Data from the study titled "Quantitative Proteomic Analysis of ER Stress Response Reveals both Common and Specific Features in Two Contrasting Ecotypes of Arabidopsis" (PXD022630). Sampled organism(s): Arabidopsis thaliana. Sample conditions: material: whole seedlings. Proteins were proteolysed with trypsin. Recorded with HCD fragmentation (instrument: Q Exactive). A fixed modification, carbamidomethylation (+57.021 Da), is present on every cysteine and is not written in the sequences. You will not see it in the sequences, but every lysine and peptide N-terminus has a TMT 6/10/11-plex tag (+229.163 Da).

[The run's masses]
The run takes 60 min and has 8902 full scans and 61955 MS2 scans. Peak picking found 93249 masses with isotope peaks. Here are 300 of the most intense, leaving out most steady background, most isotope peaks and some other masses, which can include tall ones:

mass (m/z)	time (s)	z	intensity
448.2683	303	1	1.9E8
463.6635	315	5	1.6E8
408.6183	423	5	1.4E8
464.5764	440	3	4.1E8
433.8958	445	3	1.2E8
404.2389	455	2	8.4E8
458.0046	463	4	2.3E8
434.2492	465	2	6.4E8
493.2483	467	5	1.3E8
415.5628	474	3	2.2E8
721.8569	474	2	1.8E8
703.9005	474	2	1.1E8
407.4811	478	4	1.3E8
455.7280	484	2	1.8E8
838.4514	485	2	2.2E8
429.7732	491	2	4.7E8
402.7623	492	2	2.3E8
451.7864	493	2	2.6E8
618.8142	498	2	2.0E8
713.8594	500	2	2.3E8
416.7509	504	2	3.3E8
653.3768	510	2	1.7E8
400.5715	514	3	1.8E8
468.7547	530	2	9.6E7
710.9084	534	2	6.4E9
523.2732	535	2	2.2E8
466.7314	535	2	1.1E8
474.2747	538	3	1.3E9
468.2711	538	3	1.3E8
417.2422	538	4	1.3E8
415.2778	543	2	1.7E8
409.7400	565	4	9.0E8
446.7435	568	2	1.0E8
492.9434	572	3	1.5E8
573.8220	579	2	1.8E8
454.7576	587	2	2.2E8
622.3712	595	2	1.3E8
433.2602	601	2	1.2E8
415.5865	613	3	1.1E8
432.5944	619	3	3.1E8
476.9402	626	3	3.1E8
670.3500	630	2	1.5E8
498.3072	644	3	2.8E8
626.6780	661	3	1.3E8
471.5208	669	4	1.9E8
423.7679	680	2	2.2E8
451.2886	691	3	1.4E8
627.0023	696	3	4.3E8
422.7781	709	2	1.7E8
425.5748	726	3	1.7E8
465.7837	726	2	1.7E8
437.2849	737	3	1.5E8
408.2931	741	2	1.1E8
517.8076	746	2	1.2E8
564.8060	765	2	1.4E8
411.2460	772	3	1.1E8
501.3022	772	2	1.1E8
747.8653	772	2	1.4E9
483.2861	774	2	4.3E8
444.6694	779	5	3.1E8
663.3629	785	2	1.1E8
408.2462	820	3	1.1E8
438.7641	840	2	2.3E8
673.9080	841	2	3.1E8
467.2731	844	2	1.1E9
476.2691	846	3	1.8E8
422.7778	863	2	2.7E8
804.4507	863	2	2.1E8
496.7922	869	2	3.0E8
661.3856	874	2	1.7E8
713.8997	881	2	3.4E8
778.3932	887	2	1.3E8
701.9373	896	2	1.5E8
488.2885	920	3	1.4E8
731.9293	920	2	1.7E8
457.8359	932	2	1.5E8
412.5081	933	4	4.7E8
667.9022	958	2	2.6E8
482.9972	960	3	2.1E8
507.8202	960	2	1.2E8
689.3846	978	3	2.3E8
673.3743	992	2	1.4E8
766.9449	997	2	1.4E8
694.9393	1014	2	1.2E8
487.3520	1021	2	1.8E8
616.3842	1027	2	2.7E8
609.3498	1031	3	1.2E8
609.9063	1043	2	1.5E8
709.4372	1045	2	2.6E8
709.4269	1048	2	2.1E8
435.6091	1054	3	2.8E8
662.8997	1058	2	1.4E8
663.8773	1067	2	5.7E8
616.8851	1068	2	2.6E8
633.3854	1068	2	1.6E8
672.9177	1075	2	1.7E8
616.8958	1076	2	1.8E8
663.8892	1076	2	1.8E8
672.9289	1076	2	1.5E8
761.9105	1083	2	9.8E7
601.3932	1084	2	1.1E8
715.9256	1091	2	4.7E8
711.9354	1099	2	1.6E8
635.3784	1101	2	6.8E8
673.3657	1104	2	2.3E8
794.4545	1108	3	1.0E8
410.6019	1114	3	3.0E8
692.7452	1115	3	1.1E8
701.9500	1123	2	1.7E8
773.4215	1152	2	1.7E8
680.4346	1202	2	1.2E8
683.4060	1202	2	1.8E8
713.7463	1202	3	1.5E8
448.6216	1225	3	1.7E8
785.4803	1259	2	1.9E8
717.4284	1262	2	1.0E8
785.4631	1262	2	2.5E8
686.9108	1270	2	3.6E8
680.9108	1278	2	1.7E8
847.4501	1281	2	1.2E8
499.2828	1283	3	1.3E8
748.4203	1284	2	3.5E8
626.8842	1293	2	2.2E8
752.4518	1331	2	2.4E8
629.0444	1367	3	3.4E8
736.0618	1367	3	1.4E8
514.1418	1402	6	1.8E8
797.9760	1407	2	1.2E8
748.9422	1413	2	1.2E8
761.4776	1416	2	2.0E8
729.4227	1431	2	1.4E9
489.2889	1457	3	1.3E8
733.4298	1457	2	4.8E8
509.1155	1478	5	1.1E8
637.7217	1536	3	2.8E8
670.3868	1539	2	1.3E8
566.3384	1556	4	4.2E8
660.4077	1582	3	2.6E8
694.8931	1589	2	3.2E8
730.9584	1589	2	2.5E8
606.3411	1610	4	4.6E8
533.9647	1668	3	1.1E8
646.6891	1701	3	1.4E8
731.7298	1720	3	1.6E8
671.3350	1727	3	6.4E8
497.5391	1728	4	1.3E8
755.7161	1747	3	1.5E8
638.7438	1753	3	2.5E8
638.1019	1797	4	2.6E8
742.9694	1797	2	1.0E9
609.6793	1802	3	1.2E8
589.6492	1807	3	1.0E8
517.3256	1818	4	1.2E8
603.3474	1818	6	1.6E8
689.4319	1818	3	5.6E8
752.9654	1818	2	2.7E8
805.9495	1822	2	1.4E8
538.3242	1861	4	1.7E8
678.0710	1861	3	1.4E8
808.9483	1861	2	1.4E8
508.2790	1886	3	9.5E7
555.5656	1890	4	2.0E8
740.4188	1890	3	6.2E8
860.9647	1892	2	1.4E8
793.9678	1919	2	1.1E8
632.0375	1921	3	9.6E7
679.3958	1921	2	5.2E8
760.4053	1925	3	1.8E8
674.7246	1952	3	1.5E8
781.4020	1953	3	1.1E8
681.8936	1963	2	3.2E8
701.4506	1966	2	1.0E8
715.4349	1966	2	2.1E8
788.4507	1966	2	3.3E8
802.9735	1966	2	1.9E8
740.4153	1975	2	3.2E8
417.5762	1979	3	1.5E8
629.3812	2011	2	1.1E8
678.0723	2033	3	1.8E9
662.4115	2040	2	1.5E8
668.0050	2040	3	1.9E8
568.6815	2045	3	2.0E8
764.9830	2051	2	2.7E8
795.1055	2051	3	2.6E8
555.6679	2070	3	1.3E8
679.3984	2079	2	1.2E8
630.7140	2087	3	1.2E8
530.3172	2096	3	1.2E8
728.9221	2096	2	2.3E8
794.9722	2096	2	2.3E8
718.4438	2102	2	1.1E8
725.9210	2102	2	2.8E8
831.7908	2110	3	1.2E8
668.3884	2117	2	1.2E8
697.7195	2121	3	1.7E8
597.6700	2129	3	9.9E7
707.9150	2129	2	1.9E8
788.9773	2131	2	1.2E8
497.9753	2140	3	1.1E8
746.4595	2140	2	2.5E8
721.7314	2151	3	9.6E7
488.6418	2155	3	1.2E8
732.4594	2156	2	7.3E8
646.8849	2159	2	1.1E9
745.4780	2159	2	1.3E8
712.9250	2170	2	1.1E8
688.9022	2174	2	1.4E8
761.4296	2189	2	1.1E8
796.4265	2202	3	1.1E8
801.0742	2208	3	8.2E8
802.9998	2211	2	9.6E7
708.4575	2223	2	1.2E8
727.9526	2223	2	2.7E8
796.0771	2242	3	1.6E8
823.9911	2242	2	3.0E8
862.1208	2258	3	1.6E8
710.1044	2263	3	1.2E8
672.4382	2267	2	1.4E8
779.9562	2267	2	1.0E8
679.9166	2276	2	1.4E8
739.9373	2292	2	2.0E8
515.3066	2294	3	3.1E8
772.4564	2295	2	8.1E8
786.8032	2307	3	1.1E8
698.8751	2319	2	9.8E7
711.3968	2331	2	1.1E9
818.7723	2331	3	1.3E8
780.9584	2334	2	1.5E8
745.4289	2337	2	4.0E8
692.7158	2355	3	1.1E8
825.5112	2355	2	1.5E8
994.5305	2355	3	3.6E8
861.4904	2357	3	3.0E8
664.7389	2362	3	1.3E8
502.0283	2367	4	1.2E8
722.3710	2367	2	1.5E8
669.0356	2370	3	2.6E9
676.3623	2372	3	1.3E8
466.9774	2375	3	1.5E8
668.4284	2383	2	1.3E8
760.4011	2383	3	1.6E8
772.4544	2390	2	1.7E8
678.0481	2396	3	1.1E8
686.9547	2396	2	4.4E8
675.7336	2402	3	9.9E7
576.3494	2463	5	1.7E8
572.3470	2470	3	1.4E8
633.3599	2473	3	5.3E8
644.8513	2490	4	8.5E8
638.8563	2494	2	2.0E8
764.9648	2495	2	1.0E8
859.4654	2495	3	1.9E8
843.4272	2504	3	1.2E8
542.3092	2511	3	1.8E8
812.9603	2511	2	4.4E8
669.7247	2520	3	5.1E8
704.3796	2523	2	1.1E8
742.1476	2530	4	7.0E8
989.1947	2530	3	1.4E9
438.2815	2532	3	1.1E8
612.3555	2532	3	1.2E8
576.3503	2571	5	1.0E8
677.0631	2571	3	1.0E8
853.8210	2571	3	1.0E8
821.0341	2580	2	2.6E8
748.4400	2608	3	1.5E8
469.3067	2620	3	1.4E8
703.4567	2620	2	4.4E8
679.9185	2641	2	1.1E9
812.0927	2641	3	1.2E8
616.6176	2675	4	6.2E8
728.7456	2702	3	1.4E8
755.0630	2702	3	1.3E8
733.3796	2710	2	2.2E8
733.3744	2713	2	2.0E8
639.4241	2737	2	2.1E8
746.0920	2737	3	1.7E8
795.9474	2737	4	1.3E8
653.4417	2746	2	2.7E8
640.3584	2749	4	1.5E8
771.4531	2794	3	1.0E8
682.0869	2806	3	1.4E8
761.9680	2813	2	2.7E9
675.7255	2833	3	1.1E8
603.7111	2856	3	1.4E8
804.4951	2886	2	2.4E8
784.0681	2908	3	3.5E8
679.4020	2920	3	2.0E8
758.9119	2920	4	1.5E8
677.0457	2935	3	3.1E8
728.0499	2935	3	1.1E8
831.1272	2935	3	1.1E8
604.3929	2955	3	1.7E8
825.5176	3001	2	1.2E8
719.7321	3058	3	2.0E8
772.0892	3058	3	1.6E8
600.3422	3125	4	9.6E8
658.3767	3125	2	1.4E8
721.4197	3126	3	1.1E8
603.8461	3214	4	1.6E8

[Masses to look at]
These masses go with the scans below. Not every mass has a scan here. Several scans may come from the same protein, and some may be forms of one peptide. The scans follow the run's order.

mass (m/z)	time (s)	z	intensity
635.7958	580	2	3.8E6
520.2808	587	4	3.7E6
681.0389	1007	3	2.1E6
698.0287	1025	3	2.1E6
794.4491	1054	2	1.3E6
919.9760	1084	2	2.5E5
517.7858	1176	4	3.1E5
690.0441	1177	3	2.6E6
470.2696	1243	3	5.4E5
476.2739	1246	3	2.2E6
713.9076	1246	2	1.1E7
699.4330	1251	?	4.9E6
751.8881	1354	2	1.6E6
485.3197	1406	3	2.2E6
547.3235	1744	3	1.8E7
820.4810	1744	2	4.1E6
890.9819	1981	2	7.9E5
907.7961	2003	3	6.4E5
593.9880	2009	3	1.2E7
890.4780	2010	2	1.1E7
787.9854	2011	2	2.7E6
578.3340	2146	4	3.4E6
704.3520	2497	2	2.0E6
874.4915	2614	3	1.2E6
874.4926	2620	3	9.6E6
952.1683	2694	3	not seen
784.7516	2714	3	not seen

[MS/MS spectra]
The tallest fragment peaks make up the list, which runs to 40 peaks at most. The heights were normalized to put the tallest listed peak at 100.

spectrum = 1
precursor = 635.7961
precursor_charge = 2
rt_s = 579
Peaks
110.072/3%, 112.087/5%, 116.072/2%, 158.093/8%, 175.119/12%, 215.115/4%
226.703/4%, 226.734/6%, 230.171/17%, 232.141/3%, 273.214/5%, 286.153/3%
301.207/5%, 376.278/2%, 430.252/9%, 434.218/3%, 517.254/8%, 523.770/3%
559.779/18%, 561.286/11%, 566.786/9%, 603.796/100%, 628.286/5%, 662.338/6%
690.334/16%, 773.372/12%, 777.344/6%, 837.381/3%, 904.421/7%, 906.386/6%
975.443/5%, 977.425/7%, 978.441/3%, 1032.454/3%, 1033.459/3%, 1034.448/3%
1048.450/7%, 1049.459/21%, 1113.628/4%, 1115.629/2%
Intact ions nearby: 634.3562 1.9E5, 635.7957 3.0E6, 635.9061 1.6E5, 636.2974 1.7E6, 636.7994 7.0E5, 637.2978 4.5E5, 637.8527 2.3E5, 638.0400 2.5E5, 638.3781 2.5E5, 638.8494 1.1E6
Peak labels: y1 +R = 175.119; y2 +G = 232.141; y4 +MA = 434.218; b1 +A = 301.207; b2 +E = 430.252; b3 +M = 561.286; b4 +E = 690.334; b5 +M(+15.99) = 837.381; y1-NH3 = 158.093; y2-NH3 = 215.115; y3-NH3 = 286.153; y5-CH4SO = 517.254; y7-CH4SO = 777.344; y8-CH4SO = 906.386; b5-CH4SO = 773.372; b6-CH4SO = 904.421; b7-CH4SO = 975.443; a1 = 273.214; a4 = 662.338; precursor-CH4SO++ = 603.796; imm R-NH3 = 112.087; whole tag = 230.171
Top candidate: AEMEM(+15.99)MAGR
Probability correct: 0.98
Other candidates: none close
Protein: Aspartate aminotransferase, chloroplastic (ASP5, P46248)

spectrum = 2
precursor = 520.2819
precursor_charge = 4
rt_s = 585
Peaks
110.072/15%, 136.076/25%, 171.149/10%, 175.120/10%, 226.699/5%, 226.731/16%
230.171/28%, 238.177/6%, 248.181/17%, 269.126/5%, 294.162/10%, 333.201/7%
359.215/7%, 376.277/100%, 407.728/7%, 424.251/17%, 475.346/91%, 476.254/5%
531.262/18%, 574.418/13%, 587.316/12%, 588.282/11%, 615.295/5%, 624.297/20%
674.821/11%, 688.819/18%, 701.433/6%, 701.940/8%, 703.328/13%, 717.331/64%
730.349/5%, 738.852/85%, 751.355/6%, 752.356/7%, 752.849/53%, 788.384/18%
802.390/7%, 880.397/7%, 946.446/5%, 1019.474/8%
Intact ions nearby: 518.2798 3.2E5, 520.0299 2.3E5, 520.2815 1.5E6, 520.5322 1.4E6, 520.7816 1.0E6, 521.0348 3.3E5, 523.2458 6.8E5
Peak labels: y1 +K = 376.277; y2 +V = 475.346; y2++ = 238.177; y3 +V = 574.418; b1 +E = 359.215; b3 +GD = 531.262; b4 +G = 588.282; b5 +Y = 751.355; b6 +E = 880.397; b9++ +RPN = 624.297; b10++ +E = 688.819; b11++ +G = 717.331; b12++ +A = 752.849; b13++ +V = 802.390; b7-NH3 = 1019.474; b9-H2O++ = 615.295; imm Y = 136.076; whole tag = 230.171
Top candidate: EGDGYERPNEGAVVK
Probability correct: 0.99
Other candidates: none close
Protein: Peptidyl-prolyl cis-trans isomerase FKBP62 (FKBP62, Q38931)

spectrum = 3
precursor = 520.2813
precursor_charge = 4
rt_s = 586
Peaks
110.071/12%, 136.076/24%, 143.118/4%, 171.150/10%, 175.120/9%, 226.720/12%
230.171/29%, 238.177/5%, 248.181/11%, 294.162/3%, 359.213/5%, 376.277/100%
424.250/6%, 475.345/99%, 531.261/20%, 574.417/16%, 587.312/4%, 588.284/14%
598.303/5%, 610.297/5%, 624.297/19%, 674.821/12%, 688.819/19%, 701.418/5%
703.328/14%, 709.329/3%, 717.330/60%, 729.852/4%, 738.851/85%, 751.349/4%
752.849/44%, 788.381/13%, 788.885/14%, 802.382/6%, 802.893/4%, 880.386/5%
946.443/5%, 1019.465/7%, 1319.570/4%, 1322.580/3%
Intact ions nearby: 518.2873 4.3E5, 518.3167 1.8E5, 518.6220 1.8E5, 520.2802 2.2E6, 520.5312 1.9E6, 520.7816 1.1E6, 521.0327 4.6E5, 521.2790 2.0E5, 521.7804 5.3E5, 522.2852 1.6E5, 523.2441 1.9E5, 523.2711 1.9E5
Same precursor as scan 2 and at about the same time. Shared peaks include that scan's b10++, b11++, b12++, b13++, y1, y2, y2++ and y3.
Peak labels: y1 +K = 376.277; y2 +V = 475.345; y2++ = 238.177; y3 +V = 574.417; b1 +E = 359.213; b3 +GD = 531.261; b4 +G = 588.284; b5 +Y = 751.349; b6 +E = 880.386; b9++ +RPN = 624.297; b10++ +E = 688.819; b11++ +G = 717.330; b12++ +A = 752.849; b13++ +V = 802.382; b7-NH3 = 1019.465; imm Y = 136.076; whole tag = 230.171; b13++ isotope = 802.893
Top candidate: EGDGYERPNEGAVVK
Probability correct: 0.99
Other candidates: none close
Protein: Peptidyl-prolyl cis-trans isomerase FKBP62 (FKBP62, Q38931)

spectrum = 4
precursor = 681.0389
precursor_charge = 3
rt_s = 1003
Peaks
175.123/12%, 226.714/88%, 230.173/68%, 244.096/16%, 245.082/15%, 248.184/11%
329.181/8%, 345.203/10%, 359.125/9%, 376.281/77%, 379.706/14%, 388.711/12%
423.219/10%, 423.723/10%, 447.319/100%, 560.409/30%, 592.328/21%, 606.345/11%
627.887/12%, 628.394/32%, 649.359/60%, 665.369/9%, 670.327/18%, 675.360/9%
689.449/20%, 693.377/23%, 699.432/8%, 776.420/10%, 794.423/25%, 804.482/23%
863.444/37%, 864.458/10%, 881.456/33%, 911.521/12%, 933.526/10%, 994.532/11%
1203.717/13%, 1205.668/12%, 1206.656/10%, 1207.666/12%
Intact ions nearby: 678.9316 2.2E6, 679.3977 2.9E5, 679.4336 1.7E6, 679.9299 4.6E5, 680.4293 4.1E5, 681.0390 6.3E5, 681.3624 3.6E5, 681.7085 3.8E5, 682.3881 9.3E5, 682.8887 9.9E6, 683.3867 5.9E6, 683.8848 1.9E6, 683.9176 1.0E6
Peak labels: y1 +K = 376.281; y2 +A = 447.319; y3 +L = 560.409; y4 +E = 689.449; y5 +D = 804.482; y6 +E = 933.526; b4 = 592.328; b5 +T = 693.377; b6 +T = 794.423; b7 +S = 881.456; b8 +L = 994.532; b6-H2O = 776.420; b7-H2O = 863.444; a5 = 665.369; precursor-NH3+++ = 675.360; NE internal = 244.096; ED internal = 245.082; NED internal = 359.125; whole tag = 230.173; b7-H2O isotope = 864.458
Top candidate: STSSTTSLNEDELAK
Probability correct: 0.99
Other candidates: none close
Protein: Ubiquinone biosynthesis O-methyltransferase, mitochondrial (COQ3, O49354)

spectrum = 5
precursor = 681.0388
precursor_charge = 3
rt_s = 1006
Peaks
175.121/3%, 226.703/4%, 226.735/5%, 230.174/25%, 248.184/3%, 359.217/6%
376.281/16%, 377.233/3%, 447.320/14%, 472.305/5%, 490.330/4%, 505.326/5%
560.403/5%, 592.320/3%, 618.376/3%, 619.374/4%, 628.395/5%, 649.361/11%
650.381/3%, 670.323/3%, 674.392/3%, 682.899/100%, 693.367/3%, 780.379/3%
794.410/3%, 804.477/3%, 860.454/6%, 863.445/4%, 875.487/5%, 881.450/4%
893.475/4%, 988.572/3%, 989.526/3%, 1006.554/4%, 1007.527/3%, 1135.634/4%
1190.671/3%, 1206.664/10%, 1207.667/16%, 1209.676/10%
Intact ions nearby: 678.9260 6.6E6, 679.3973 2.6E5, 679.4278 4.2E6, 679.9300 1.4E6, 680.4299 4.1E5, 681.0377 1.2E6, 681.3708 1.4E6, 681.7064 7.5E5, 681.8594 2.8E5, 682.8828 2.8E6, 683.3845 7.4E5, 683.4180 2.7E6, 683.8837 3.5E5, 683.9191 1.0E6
The same precursor as scan 4 and at about the same time. Shared peaks include that scan's b4, b5, b6, b7, y1, y2, y3 and y5.
Peak labels: y1 +K = 376.281; y2 +A = 447.320; y3 +L = 560.403; y5 +DE = 804.477; b4 = 592.320; b5 +T = 693.367; b6 +T = 794.410; b7 +S = 881.450; b7-H2O = 863.445; whole tag = 230.174
Top candidate: STSSTTSLNEDELAK
Probability correct: 0.99
Other candidates: none close
Protein: Ubiquinone biosynthesis O-methyltransferase, mitochondrial (COQ3, O49354)

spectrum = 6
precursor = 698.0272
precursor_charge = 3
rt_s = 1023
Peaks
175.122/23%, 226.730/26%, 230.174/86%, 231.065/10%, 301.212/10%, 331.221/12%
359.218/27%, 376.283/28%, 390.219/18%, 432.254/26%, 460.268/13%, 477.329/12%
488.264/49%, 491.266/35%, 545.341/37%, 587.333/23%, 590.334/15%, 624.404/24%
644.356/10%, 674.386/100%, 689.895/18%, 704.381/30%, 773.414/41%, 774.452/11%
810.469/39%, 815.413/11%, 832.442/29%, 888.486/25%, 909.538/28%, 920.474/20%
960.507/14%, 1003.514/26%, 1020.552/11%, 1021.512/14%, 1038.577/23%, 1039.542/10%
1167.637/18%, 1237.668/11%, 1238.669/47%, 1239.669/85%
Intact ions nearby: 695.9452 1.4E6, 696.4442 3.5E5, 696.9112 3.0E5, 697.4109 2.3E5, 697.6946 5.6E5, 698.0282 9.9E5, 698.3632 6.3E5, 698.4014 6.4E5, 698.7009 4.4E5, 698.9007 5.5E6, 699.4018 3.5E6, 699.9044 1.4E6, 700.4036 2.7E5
Peak labels: y1 +R = 175.122; y3 +SQ = 390.219; y4 +T = 491.266; y5 +V = 590.334; y6 +N = 704.381; y7 +Q = 832.442; y8 +Q = 960.507; b1 +A = 301.212; b2 +M = 432.254; b3 +L = 545.341; b4 +E = 674.386; b6 +VD = 888.486; b7 +D = 1003.514; y7-NH3 = 815.413; DD internal = 231.065; whole tag = 230.174
Top candidate: AMLEVDDQQQNVTSQR isolated at M+1
Probability correct: 0.98
Other candidates: none close
Protein: SH3 domain-containing protein 1 (SH3P1, Q9C865)

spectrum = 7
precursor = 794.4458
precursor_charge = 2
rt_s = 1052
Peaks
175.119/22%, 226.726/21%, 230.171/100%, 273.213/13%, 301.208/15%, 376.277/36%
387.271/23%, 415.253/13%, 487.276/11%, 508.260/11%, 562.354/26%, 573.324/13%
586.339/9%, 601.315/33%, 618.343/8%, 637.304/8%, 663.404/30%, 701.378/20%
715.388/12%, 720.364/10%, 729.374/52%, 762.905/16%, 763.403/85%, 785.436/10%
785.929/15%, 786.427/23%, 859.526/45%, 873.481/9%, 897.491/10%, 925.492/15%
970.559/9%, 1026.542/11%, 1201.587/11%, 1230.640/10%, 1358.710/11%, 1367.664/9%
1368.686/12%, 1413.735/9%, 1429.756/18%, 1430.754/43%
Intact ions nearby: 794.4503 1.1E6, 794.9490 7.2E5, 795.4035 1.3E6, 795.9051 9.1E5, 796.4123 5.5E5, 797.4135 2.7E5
Peak labels: y1 +R = 175.119; y3 +VL = 387.271; y8 = 873.481; y11 +EVE = 1230.640; b2 +QE = 487.276; b3 +V = 586.339; b4 +E = 715.388; b5 +A = 786.427; b9 = 1201.587; b11 +VL = 1413.735; precursor-H2O++ = 785.436; precursor-NH3++ = 785.929; whole tag = 230.171
Top candidate: QEVEAQATDVLR
Probability correct: 0.99
Other candidates: none close
Protein: SH3 domain-containing protein 1 (SH3P1, Q9C865)

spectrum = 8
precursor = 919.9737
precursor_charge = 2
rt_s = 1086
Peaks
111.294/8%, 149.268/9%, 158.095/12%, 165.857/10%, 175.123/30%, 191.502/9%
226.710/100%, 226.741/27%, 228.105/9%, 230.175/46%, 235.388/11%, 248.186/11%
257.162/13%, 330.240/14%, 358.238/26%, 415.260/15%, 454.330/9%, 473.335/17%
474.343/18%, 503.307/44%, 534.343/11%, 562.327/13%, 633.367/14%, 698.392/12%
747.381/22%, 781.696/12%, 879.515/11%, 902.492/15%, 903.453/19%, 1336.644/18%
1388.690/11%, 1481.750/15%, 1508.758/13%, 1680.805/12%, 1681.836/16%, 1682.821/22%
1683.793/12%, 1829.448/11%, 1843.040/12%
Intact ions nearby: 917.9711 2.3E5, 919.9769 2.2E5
Peak labels: y1 +R = 175.123; y5 = 503.307; y7 +ED = 747.381; y15 = 1481.750; b1 +Q = 358.238; b2 +G = 415.260; b3 +F = 562.327; b4 +A = 633.367; b11 = 1336.644; y1-NH3 = 158.095; y2-NH3 = 257.162; a1 = 330.240; a3 = 534.343; whole tag = 230.175
Top candidate: QGFASGSLDEDAASVR
Probability correct: 0.90
Other candidates: none close
Protein: Aspartate aminotransferase, chloroplastic (ASP5, P46248)

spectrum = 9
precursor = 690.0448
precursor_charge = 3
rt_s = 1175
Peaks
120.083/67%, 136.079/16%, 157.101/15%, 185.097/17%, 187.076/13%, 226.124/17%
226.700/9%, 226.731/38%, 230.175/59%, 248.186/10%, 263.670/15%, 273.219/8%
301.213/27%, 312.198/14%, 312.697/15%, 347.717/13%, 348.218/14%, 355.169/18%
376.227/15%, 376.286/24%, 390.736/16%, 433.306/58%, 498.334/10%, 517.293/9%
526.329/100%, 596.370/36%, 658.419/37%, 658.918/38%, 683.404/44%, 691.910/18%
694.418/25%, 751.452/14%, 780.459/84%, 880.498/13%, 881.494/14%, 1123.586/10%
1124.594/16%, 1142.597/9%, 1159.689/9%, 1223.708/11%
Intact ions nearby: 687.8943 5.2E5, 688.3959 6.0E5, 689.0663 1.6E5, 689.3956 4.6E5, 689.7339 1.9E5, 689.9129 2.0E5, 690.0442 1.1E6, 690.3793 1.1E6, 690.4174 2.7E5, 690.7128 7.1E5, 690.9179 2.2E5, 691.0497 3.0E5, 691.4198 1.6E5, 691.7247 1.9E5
Peak labels: y1 +K = 376.286; y2 +G = 433.306; y3 +Y = 596.370; y4 +S = 683.404; y5 +P = 780.459; y5++ = 390.736; b1 +A = 301.213; b3 +PQ = 526.329; b5 +PA = 694.418; b6 +G = 751.452; b7 +E = 880.498; b10-H2O = 1123.586; a1 = 273.219; a3 = 498.334; PS-CO internal = 157.101; PS internal = 185.097; GE internal = 187.076; PQ internal = 226.124; PAGE internal = 355.169; imm F = 120.083; imm Y = 136.079; whole tag = 230.175; b7 isotope = 881.494
Top candidate: APQPAGESSSFPSYGK
Probability correct: 0.99
Other candidates: none close
Protein: Protein PLASTID TRANSCRIPTIONALLY ACTIVE 12, chloroplastic (PTAC12, F4IHY7)

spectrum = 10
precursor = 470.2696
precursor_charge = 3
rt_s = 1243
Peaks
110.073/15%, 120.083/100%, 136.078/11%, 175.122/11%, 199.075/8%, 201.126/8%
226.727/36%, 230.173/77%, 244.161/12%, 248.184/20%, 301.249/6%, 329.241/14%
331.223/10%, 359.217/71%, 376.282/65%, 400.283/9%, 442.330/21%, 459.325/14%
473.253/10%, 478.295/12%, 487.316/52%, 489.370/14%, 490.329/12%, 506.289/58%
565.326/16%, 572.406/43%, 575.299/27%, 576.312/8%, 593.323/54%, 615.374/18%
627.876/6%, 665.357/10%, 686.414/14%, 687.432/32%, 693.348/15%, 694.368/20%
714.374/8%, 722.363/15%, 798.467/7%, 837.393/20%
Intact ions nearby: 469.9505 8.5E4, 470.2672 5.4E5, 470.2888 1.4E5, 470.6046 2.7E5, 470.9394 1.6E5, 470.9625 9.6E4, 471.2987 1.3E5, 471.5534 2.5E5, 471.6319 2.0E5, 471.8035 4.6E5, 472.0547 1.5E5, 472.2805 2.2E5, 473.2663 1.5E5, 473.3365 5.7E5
Peak labels: y1 +K = 376.282; y2 +T(-18.01) = 459.325; y3 +L = 572.406; y4 +D = 687.432; b1 +E = 359.217; b2 +F = 506.289; b3 +S = 593.323; b4 +E = 722.363; b5 +D = 837.393; y5-H2O = 798.467; a1 = 331.223; a2 = 478.295; a3 = 565.326; a4 = 694.368; imm F = 120.083; whole tag = 230.173
Top candidate: EFSEDLT(-18.01)K
Probability correct: 0.90
Other candidates: none close
Protein: Long chain acyl-CoA synthetase 9, chloroplastic (LACS9, Q9CAP8)

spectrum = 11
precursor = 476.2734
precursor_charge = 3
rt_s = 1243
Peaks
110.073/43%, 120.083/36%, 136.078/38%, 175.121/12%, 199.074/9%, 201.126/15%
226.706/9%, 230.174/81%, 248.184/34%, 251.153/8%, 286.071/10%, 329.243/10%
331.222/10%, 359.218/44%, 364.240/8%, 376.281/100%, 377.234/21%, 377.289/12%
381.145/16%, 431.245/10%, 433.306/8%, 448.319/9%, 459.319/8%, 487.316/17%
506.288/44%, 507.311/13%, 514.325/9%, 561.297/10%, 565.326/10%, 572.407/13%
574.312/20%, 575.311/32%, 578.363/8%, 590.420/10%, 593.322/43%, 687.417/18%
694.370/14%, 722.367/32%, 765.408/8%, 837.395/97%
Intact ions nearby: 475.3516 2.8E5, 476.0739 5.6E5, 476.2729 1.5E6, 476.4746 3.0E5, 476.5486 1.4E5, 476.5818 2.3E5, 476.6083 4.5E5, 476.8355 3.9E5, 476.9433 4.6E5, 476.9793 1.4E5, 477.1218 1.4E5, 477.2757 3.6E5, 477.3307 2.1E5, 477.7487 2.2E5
Against scan 10, the neutral mass is about 18.01 Da heavier. The peaks in common include scan 10's b1, b2, b3, b4, b5 and y1. Moved by the same mass: that scan's y3 to 590.420.
Peak labels: y1 +K = 376.281; y3 +LT = 590.420; b1 +E = 359.218; b2 +F = 506.288; b3 +S = 593.322; b4 +E = 722.367; b5 +D = 837.395; y2-H2O = 459.319; y3-H2O = 572.407; b3-H2O = 575.311; a1 = 331.222; a3 = 565.326; a4 = 694.370; imm F = 120.083; whole tag = 230.174; y1 isotope = 377.289
Top candidate: EFSEDLTK
Probability correct: 0.99
Other candidates: none close
Protein: Long chain acyl-CoA synthetase 9, chloroplastic (LACS9, Q9CAP8)

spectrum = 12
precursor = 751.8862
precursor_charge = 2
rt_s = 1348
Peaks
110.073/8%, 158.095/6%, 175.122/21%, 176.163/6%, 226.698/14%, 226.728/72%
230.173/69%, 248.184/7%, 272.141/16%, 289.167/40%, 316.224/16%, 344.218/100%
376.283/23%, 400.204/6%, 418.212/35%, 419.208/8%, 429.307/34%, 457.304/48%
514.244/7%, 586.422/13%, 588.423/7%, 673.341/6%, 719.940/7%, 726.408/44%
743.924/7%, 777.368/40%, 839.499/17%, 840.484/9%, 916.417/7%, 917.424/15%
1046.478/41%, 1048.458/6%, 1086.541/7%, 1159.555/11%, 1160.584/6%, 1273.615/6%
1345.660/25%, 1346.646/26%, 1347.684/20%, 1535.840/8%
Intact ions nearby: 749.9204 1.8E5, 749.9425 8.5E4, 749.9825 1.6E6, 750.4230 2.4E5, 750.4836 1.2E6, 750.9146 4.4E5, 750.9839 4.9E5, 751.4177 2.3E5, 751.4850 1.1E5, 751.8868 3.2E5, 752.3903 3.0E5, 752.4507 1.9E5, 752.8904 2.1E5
Peak labels: y1 +R = 175.122; y2 +N = 289.167; y3 +E = 418.212; y6 +LMD = 777.368; y9 +PGD = 1046.478; y10 +L = 1159.555; b1 +N = 344.218; b2 +L = 457.304; b5 +PGD = 726.408; b6 +L = 839.499; y1-NH3 = 158.095; y2-NH3 = 272.141; y3-H2O = 400.204; a1 = 316.224; a2 = 429.307; PGDLM internal = 514.244; whole tag = 230.173; y3 isotope = 419.208
Top candidate: NLPGDLMDENR
Probability correct: 0.98
Other candidates: none close
Protein: Serine/threonine-protein kinase SRK2D (SRK2D, Q39192)

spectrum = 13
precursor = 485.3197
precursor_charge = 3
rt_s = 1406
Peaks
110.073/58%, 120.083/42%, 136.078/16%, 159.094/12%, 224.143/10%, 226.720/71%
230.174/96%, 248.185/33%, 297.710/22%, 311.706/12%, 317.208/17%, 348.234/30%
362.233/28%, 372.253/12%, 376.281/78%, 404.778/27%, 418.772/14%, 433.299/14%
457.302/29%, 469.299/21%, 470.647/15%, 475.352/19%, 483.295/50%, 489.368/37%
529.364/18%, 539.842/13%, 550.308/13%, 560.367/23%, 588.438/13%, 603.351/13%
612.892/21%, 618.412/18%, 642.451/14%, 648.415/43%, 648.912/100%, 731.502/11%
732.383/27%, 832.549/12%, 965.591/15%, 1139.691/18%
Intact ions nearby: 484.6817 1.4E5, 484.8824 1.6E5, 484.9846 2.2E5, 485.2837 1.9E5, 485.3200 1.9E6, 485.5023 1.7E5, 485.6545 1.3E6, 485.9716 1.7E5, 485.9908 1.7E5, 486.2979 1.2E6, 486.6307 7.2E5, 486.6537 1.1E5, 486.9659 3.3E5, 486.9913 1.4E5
Peak labels: y1 +K = 376.281; y2 +L = 489.368; y3 +E = 618.412; y4 +L = 731.502; b1 +S = 317.208; b4++ +IRH = 362.233; b5++ +L = 418.772; b6 +E = 965.591; b6++ = 483.295; b7++ +L = 539.842; y7-H2O++ = 560.367; imm H = 110.073; whole tag = 230.174
Top candidate: SIRHLELK
Probability correct: 0.90
Other candidates: none close
Protein: Histone-lysine N-methyltransferase, H3 lysine-79 specific-like protein (At1g53250, F4HPT1)

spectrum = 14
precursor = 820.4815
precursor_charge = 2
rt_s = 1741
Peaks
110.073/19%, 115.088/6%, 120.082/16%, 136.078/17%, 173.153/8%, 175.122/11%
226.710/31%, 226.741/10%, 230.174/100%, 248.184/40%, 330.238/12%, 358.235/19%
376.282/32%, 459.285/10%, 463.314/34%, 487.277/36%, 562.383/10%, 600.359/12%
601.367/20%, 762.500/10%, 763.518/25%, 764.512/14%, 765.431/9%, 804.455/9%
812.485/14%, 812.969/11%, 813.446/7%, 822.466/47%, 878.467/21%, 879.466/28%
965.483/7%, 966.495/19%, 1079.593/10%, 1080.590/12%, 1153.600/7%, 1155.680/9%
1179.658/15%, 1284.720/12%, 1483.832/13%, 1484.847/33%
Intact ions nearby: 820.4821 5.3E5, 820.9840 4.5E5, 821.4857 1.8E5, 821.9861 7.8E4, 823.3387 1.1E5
Peak labels: y1 +K = 376.282; y2 +S = 463.314; y3 +V = 562.383; y5 +SL = 762.500; b1 +Q = 358.235; b2 +E = 487.277; b3 +L = 600.359; b5 +YD = 878.467; b6 +S = 965.483; a1 = 330.238; a2 = 459.285; imm Y = 136.078; whole tag = 230.174
Top candidate: QELYDSLVSK
Probability correct: 0.99
Other candidates: none close
Protein: Aspartate aminotransferase, chloroplastic (ASP5, P46248)

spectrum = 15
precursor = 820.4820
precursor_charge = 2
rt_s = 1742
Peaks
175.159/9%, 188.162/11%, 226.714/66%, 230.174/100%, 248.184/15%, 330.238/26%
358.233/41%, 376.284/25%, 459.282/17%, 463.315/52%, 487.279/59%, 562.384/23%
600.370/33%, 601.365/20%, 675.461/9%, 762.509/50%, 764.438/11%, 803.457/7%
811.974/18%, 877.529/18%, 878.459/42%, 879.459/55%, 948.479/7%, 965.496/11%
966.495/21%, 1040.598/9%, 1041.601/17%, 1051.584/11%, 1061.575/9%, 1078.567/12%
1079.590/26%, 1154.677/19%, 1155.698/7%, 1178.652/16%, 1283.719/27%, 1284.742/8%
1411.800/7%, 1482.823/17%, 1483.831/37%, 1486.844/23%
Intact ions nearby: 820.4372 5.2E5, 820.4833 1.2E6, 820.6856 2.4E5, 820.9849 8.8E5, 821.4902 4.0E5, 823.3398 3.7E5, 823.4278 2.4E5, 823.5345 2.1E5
The same precursor as scan 14 and at about the same time. Recurring here: scan 14's b2, b3, b5, b6, y1, y2, y3 and y5.
Peak labels: y1 +K = 376.284; y2 +S = 463.315; y3 +V = 562.384; y4 +L = 675.461; y5 +S = 762.509; y6 +D = 877.529; y7 +Y = 1040.598; b1 +Q = 358.233; b2 +E = 487.279; b3 +L = 600.370; b5 +YD = 878.459; b6 +S = 965.496; b7 +L = 1078.567; b6-NH3 = 948.479; b7-NH3 = 1061.575; a1 = 330.238; a2 = 459.282; precursor-NH3++ = 811.974; whole tag = 230.174; b3 isotope = 601.365
Top candidate: QELYDSLVSK
Probability correct: 0.99
Other candidates: none close
Protein: Aspartate aminotransferase, chloroplastic (ASP5, P46248)

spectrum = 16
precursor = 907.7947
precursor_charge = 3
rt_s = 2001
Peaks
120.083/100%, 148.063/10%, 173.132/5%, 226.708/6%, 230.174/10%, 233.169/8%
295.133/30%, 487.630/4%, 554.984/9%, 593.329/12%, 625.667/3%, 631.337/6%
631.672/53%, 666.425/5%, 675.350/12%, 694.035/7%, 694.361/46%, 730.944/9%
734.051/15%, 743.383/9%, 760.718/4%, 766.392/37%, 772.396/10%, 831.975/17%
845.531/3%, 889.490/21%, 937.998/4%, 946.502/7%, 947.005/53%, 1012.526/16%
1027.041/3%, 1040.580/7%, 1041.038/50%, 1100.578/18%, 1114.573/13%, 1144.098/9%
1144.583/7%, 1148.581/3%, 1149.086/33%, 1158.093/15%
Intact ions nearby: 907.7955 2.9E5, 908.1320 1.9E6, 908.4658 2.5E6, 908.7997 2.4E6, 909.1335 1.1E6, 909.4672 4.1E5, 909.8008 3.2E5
Peak labels: none
Top candidate: none found

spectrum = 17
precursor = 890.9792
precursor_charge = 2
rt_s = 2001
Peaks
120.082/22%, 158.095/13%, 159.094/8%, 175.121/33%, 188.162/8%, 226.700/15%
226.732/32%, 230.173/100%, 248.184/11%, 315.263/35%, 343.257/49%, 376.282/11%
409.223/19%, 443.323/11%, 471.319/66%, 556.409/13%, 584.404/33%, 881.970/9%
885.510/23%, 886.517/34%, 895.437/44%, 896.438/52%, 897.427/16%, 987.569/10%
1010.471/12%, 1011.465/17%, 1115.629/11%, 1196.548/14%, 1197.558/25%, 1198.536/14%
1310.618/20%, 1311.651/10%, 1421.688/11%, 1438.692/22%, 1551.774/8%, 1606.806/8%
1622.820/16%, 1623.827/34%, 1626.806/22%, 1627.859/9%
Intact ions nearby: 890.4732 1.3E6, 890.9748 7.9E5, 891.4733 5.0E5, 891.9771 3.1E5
Peak labels: y1 +R = 175.121; y3 +SF = 409.223; y8 = 895.437; y9 +D = 1010.471; y10 +W = 1196.548; b1 +L = 343.257; b2 +Q = 471.319; b3 +I = 584.404; b5 +WD = 885.510; y1-NH3 = 158.095; a1 = 315.263; a2 = 443.323; a3 = 556.409; precursor-NH3++ = 881.970; imm F = 120.082; imm W = 159.094; whole tag = 230.173; b5 isotope = 886.517; y8 isotope = 896.438; y8 2nd isotope = 897.427; y9 isotope = 1011.465; y10 isotope = 1197.558
Top candidate: LQIWDTAGQESFR isolated at M+1
Probability correct: 0.35
Other candidates: LQIWDTAGQ(+0.98)ESFR 0.20
Protein: Ras-related protein RABB1b (RABB1B, Q38922) (or a close relative), if the peptide is right

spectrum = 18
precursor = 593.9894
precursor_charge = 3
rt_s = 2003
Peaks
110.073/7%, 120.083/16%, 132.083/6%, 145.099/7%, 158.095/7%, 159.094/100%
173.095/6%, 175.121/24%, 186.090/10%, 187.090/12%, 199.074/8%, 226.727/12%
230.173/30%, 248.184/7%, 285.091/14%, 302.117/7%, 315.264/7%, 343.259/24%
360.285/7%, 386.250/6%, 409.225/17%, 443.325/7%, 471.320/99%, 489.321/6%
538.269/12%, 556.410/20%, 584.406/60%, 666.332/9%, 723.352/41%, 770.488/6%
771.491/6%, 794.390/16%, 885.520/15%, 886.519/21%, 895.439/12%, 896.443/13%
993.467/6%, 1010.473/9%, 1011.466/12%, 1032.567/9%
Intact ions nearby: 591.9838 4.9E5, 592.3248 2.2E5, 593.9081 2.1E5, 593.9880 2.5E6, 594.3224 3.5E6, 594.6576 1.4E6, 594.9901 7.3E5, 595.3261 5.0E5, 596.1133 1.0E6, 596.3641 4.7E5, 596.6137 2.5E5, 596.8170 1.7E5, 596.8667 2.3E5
Peak labels: y1 +R = 175.121; y3 +SF = 409.225; y4 +E = 538.269; y5 +Q = 666.332; y6 +G = 723.352; y7 +A = 794.390; y8 +T = 895.439; y9 +D = 1010.473; b1 +L = 343.259; b2 +Q = 471.320; b3 +I = 584.406; b4 +W = 770.488; b5 +D = 885.520; y1-NH3 = 158.095; a1 = 315.264; a2 = 443.325; a3 = 556.410; TA-CO internal = 145.099; TA internal = 173.095; GQ internal = 186.090; WD internal = 302.117; imm F = 120.083; imm W = 159.094; whole tag = 230.173; y8 isotope = 896.443
Top candidate: LQIWDTAGQESFR
Probability correct: 0.99
Other candidates: none close
Protein: Ras-related protein RABB1b (RABB1B, Q38922) (or a close relative)

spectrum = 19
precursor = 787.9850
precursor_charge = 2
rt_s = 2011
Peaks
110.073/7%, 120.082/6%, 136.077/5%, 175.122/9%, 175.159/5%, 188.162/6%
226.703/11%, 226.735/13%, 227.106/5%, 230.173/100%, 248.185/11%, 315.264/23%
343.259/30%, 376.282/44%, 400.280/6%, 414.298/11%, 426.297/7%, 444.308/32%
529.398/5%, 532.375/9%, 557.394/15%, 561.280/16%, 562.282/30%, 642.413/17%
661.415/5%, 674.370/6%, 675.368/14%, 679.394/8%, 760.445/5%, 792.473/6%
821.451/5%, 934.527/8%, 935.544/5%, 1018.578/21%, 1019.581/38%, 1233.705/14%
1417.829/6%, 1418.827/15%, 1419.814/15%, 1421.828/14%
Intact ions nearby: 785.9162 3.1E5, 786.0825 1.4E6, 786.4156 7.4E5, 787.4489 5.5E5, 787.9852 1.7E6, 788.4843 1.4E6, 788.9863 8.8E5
Peak labels: y1 +K = 376.282; y4 +TSD = 679.394; y5 +I = 792.473; y7 +PE = 1018.578; b1 +I = 343.259; b2 +T = 444.308; b3 +I = 557.394; b2-H2O = 426.297; a1 = 315.264; a3 = 529.398; whole tag = 230.173
Top candidate: ITIPEITSDK
Probability correct: 0.99
Other candidates: none close
Protein: Serine/threonine-protein kinase SRK2D (SRK2D, Q39192)
Likely co-fragmented peptide: IALDLCEGVK (2+, m/z 788.48): b2 = 414.298; y3 = 532.375; b4 = 642.413; y4 = 661.415; y5 = 821.451; y6 = 934.527; y9 = 1233.705

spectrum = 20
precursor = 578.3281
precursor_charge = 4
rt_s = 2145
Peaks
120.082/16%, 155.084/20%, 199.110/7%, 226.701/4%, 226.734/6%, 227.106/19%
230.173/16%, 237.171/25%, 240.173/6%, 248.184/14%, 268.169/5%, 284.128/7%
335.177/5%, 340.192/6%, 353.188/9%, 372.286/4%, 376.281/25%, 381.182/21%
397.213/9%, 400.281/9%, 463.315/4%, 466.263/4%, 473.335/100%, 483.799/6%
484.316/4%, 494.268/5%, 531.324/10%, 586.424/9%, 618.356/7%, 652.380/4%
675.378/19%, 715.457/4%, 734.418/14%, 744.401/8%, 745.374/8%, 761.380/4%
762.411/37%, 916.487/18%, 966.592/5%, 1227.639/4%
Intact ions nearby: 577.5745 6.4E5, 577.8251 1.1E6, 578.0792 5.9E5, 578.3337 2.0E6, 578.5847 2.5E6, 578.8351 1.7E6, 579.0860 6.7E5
Peak labels: none
Top candidate: no confident match

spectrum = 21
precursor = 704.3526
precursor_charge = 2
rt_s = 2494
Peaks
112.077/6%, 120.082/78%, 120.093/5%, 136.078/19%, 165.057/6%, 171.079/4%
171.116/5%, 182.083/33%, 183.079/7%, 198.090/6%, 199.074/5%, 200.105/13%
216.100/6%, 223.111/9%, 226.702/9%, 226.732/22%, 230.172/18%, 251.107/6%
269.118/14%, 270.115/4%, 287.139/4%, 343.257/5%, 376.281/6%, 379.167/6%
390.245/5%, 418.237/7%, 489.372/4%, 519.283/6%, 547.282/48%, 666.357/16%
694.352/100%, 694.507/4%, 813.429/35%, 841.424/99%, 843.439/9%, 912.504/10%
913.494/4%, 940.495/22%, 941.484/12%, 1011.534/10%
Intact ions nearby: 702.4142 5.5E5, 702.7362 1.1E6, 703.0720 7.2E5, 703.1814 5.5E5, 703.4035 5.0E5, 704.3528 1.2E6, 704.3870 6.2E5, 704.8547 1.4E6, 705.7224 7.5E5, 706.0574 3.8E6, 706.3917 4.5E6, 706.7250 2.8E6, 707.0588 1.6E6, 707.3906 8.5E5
Peak labels: y1 +Y = 182.083; y2 +S = 269.118; b2 +GM = 418.237; b3 +E = 547.282; b4 +F = 694.352; b5 +F = 841.424; b6 +V = 940.495; b7 +A = 1011.534; y2-H2O = 251.107; y3-H2O = 379.167; a2 = 390.245; a3 = 519.283; a4 = 666.357; a5 = 813.429; a6 = 912.504; VA internal = 171.116; QS-H2O internal = 198.090; AQ internal = 200.105; QS internal = 216.100; AQS internal = 287.139; imm F = 120.082; imm Y = 136.078; whole tag = 230.172; a6 isotope = 913.494; b6 isotope = 941.484
Top candidate: GMEFFVAQSY
Probability correct: 0.99
Other candidates: none close
Protein: Aspartate aminotransferase, chloroplastic (ASP5, P46248)

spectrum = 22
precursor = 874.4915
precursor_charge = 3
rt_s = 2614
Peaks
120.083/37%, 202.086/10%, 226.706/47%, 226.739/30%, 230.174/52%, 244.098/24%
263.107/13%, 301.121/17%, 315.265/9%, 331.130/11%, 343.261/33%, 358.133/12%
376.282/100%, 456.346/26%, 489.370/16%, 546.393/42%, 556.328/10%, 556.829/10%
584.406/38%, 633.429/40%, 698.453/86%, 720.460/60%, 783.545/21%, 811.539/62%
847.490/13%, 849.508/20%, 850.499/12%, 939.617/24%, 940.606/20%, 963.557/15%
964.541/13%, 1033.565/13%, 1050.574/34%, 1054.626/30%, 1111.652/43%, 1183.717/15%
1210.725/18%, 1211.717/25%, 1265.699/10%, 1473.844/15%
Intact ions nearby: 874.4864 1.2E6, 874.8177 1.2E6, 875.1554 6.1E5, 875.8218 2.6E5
Peak labels: y1 +K = 376.282; y2 +I = 489.370; y3 +G = 546.393; y4 +S = 633.429; y5 +S = 720.460; y6 +E = 849.508; y7 +N = 963.557; y8 +S = 1050.574; b1 +I = 343.261; b2 +L = 456.346; b3 +Q = 584.406; b4 +N = 698.453; b5 +I = 811.539; b6 +Q = 939.617; b7 +D = 1054.626; b8 +G = 1111.652; b9 +V = 1210.725; y8-NH3 = 1033.565; a1 = 315.265; a5 = 783.545; SN internal = 202.086; QD internal = 244.098; FD internal = 263.107; QDG internal = 301.121; SNE internal = 331.130; imm F = 120.083; whole tag = 230.174; y6 isotope = 850.499; b6 isotope = 940.606; b9 isotope = 1211.717
Top candidate: ILQNIQDGVFDVSNESSGIK
Probability correct: 0.99
Other candidates: none close
Protein: Ras-related protein RABB1b (RABB1B, Q38922)

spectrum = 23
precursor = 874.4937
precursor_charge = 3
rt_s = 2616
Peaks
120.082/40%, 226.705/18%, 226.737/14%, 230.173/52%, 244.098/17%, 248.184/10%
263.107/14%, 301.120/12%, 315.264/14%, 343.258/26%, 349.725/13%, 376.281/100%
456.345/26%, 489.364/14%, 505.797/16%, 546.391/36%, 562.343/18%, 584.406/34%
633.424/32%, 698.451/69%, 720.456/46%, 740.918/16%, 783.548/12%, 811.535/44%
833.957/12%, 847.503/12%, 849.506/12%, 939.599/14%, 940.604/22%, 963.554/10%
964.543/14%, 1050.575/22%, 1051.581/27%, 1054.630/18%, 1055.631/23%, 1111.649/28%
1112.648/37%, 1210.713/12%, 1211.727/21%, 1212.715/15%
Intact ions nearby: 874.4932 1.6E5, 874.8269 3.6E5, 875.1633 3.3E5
Same precursor as scan 22 and at about the same time. The peaks in common include that scan's y1, y2, y3, y4, y5, y6, y7 and y8.
Peak labels: y1 +K = 376.281; y2 +I = 489.364; y3 +G = 546.391; y4 +S = 633.424; y5 +S = 720.456; y6 +E = 849.506; y7 +N = 963.554; y8 +S = 1050.575; b1 +I = 343.258; b2 +L = 456.345; b3 +Q = 584.406; b4 +N = 698.451; b5 +I = 811.535; b6 +Q = 939.599; b7 +D = 1054.630; b8 +G = 1111.649; b9 +V = 1210.713; a1 = 315.264; a5 = 783.548; QD internal = 244.098; FD internal = 263.107; QDG internal = 301.120; imm F = 120.082; whole tag = 230.173; y8 isotope = 1051.581; b7 isotope = 1055.631; b8 isotope = 1112.648
Top candidate: ILQNIQDGVFDVSNESSGIK
Probability correct: 0.99
Other candidates: none close
Protein: Ras-related protein RABB1b (RABB1B, Q38922)

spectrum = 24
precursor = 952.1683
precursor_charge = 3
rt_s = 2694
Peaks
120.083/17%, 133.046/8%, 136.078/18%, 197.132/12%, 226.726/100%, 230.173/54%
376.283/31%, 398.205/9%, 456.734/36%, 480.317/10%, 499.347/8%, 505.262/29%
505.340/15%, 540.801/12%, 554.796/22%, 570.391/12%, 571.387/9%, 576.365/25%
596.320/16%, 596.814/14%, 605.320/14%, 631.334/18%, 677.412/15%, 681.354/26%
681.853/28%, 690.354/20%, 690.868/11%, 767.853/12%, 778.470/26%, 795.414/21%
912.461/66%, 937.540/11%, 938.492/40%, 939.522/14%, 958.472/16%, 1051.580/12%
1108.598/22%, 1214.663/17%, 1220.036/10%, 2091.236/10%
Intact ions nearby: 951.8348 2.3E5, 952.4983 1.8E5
Peak labels: y1 +K = 376.283; y3 +AE = 576.365; y4 +T = 677.412; y5 +T = 778.470; y6 +C = 938.492; y7 +L = 1051.580; y8 +Y = 1214.663; b2 +LH = 480.317; b6 = 912.461; b6++ = 456.734; b7++ +P = 505.262; b8 +V = 1108.598; b8++ = 554.796; b9++ +T = 605.320; b9-H2O++ = 596.320; b11-H2O++ = 690.354; PV internal = 197.132; imm C(cam) = 133.046; imm Y = 136.078; whole tag = 230.173; b9-H2O++ isotope = 596.814
Top candidate: LHADMDPVTSTIEYLCTTAEK isolated at M+1
Probability correct: 0.99
Other candidates: none close
Protein: Ubiquinone biosynthesis O-methyltransferase, mitochondrial (COQ3, O49354)

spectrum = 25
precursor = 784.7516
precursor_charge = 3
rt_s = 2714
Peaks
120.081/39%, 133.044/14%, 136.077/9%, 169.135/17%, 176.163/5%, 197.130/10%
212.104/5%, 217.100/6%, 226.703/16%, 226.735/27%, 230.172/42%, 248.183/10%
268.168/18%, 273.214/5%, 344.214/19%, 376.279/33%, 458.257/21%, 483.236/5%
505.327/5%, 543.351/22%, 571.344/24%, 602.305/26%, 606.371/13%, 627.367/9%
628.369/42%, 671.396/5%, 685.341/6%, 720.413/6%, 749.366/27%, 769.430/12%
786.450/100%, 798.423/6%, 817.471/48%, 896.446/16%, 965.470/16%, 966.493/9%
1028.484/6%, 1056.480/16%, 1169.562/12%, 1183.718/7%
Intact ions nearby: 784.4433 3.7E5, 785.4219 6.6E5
Peak labels: y1 +K = 376.279; y2 +E = 505.327; y3 +T = 606.371; y4 +N = 720.413; y5 +P = 817.471; y9 = 1183.718; b4 = 602.305; b5 +F = 749.366; b6 +F = 896.446; b7 +C = 1056.480; b8 +L = 1169.562; a1 = 273.214; a7 = 1028.484; PVA internal = 268.168; imm F = 120.081; imm C(cam) = 133.044; whole tag = 230.172
Top candidate: ADADFFCLPVAVPNTEK
Probability correct: 0.90
Other candidates: none close
Protein: Callose synthase 3 (CALS3, Q9LXT9)

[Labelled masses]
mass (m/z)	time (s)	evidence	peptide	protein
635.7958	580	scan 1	AEMEM(+15.99)MAGR	ASP5
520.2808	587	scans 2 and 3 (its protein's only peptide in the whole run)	EGDGYERPNEGAVVK	FKBP62 (rests on one peptide)
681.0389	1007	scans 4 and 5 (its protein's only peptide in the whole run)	STSSTTSLNEDELAK	COQ3 (rests on one peptide)
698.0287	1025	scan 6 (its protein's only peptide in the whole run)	AMLEVDDQQQNVTSQR isolated at M+1	SH3P1 (rests on one peptide)
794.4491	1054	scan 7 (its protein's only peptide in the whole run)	QEVEAQATDVLR	SH3P1 (rests on one peptide)
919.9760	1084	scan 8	QGFASGSLDEDAASVR	ASP5
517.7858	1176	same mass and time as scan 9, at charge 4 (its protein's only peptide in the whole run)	APQPAGESSSFPSYGK	PTAC12 (rests on one peptide)
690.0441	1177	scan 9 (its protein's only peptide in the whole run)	APQPAGESSSFPSYGK	PTAC12 (rests on one peptide)
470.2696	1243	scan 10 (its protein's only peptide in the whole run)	EFSEDLT(-18.01)K	LACS9 (rests on one peptide)
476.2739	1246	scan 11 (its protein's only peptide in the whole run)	EFSEDLTK	LACS9 (rests on one peptide)
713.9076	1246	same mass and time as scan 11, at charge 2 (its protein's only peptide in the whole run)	EFSEDLTK	LACS9 (rests on one peptide)
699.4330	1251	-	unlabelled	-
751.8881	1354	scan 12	NLPGDLMDENR	SRK2D
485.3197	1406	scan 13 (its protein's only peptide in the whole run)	SIRHLELK	Histone-lysine N-methyltransferase, H3 lysine-79 specific-like protein (F4HPT1) (rests on one peptide)
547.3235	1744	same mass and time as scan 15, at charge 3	QELYDSLVSK	ASP5
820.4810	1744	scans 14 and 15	QELYDSLVSK	ASP5
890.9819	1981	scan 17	LQIWDTAGQESFR isolated at M+1 (only a guess)	RABB1B (or a close relative), if the peptide is right
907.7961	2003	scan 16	unlabelled	-
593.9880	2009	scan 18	LQIWDTAGQESFR	RABB1B (or a close relative)
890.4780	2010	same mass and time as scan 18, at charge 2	LQIWDTAGQESFR	RABB1B (or a close relative)
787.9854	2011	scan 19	ITIPEITSDK	SRK2D
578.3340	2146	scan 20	unlabelled	-
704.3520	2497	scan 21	GMEFFVAQSY	ASP5
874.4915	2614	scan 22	ILQNIQDGVFDVSNESSGIK	RABB1B
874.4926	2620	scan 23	ILQNIQDGVFDVSNESSGIK	RABB1B
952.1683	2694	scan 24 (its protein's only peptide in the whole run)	LHADMDPVTSTIEYLCTTAEK isolated at M+1	COQ3 (rests on one peptide)
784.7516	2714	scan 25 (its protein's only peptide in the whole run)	ADADFFCLPVAVPNTEK	CALS3 (rests on one peptide)

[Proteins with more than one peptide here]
- Scans 1, 8, 14, 15 and 21: 4 peptides of Aspartate aminotransferase, chloroplastic (ASP5, P46248). These scans cover residues 266-281, 287-296, 361-369 and 375-384 of its 453 residues.
- Scans 4, 5 and 24: 2 peptides of Ubiquinone biosynthesis O-methyltransferase, mitochondrial (COQ3, O49354). These scans cover residues 69-83 and 171-191 of its 322 residues.
- Scans 6 and 7: 2 peptides of SH3 domain-containing protein 1 (SH3P1, Q9C865). These scans cover residues 160-171 and 213-228 of its 439 residues.
- Scans 12 and 19: 2 peptides of Serine/threonine-protein kinase SRK2D (SRK2D, Q39192). These scans cover residues 268-277 and 282-292 of its 362 residues.
- Scans 18, 22 and 23: 2 peptides of Ras-related protein RABB1b (RABB1B, Q38922). These scans cover residues 57-69 and 167-186 of its 211 residues. 1 of the peptides could also come from a close relative. Scan 17 may belong here too.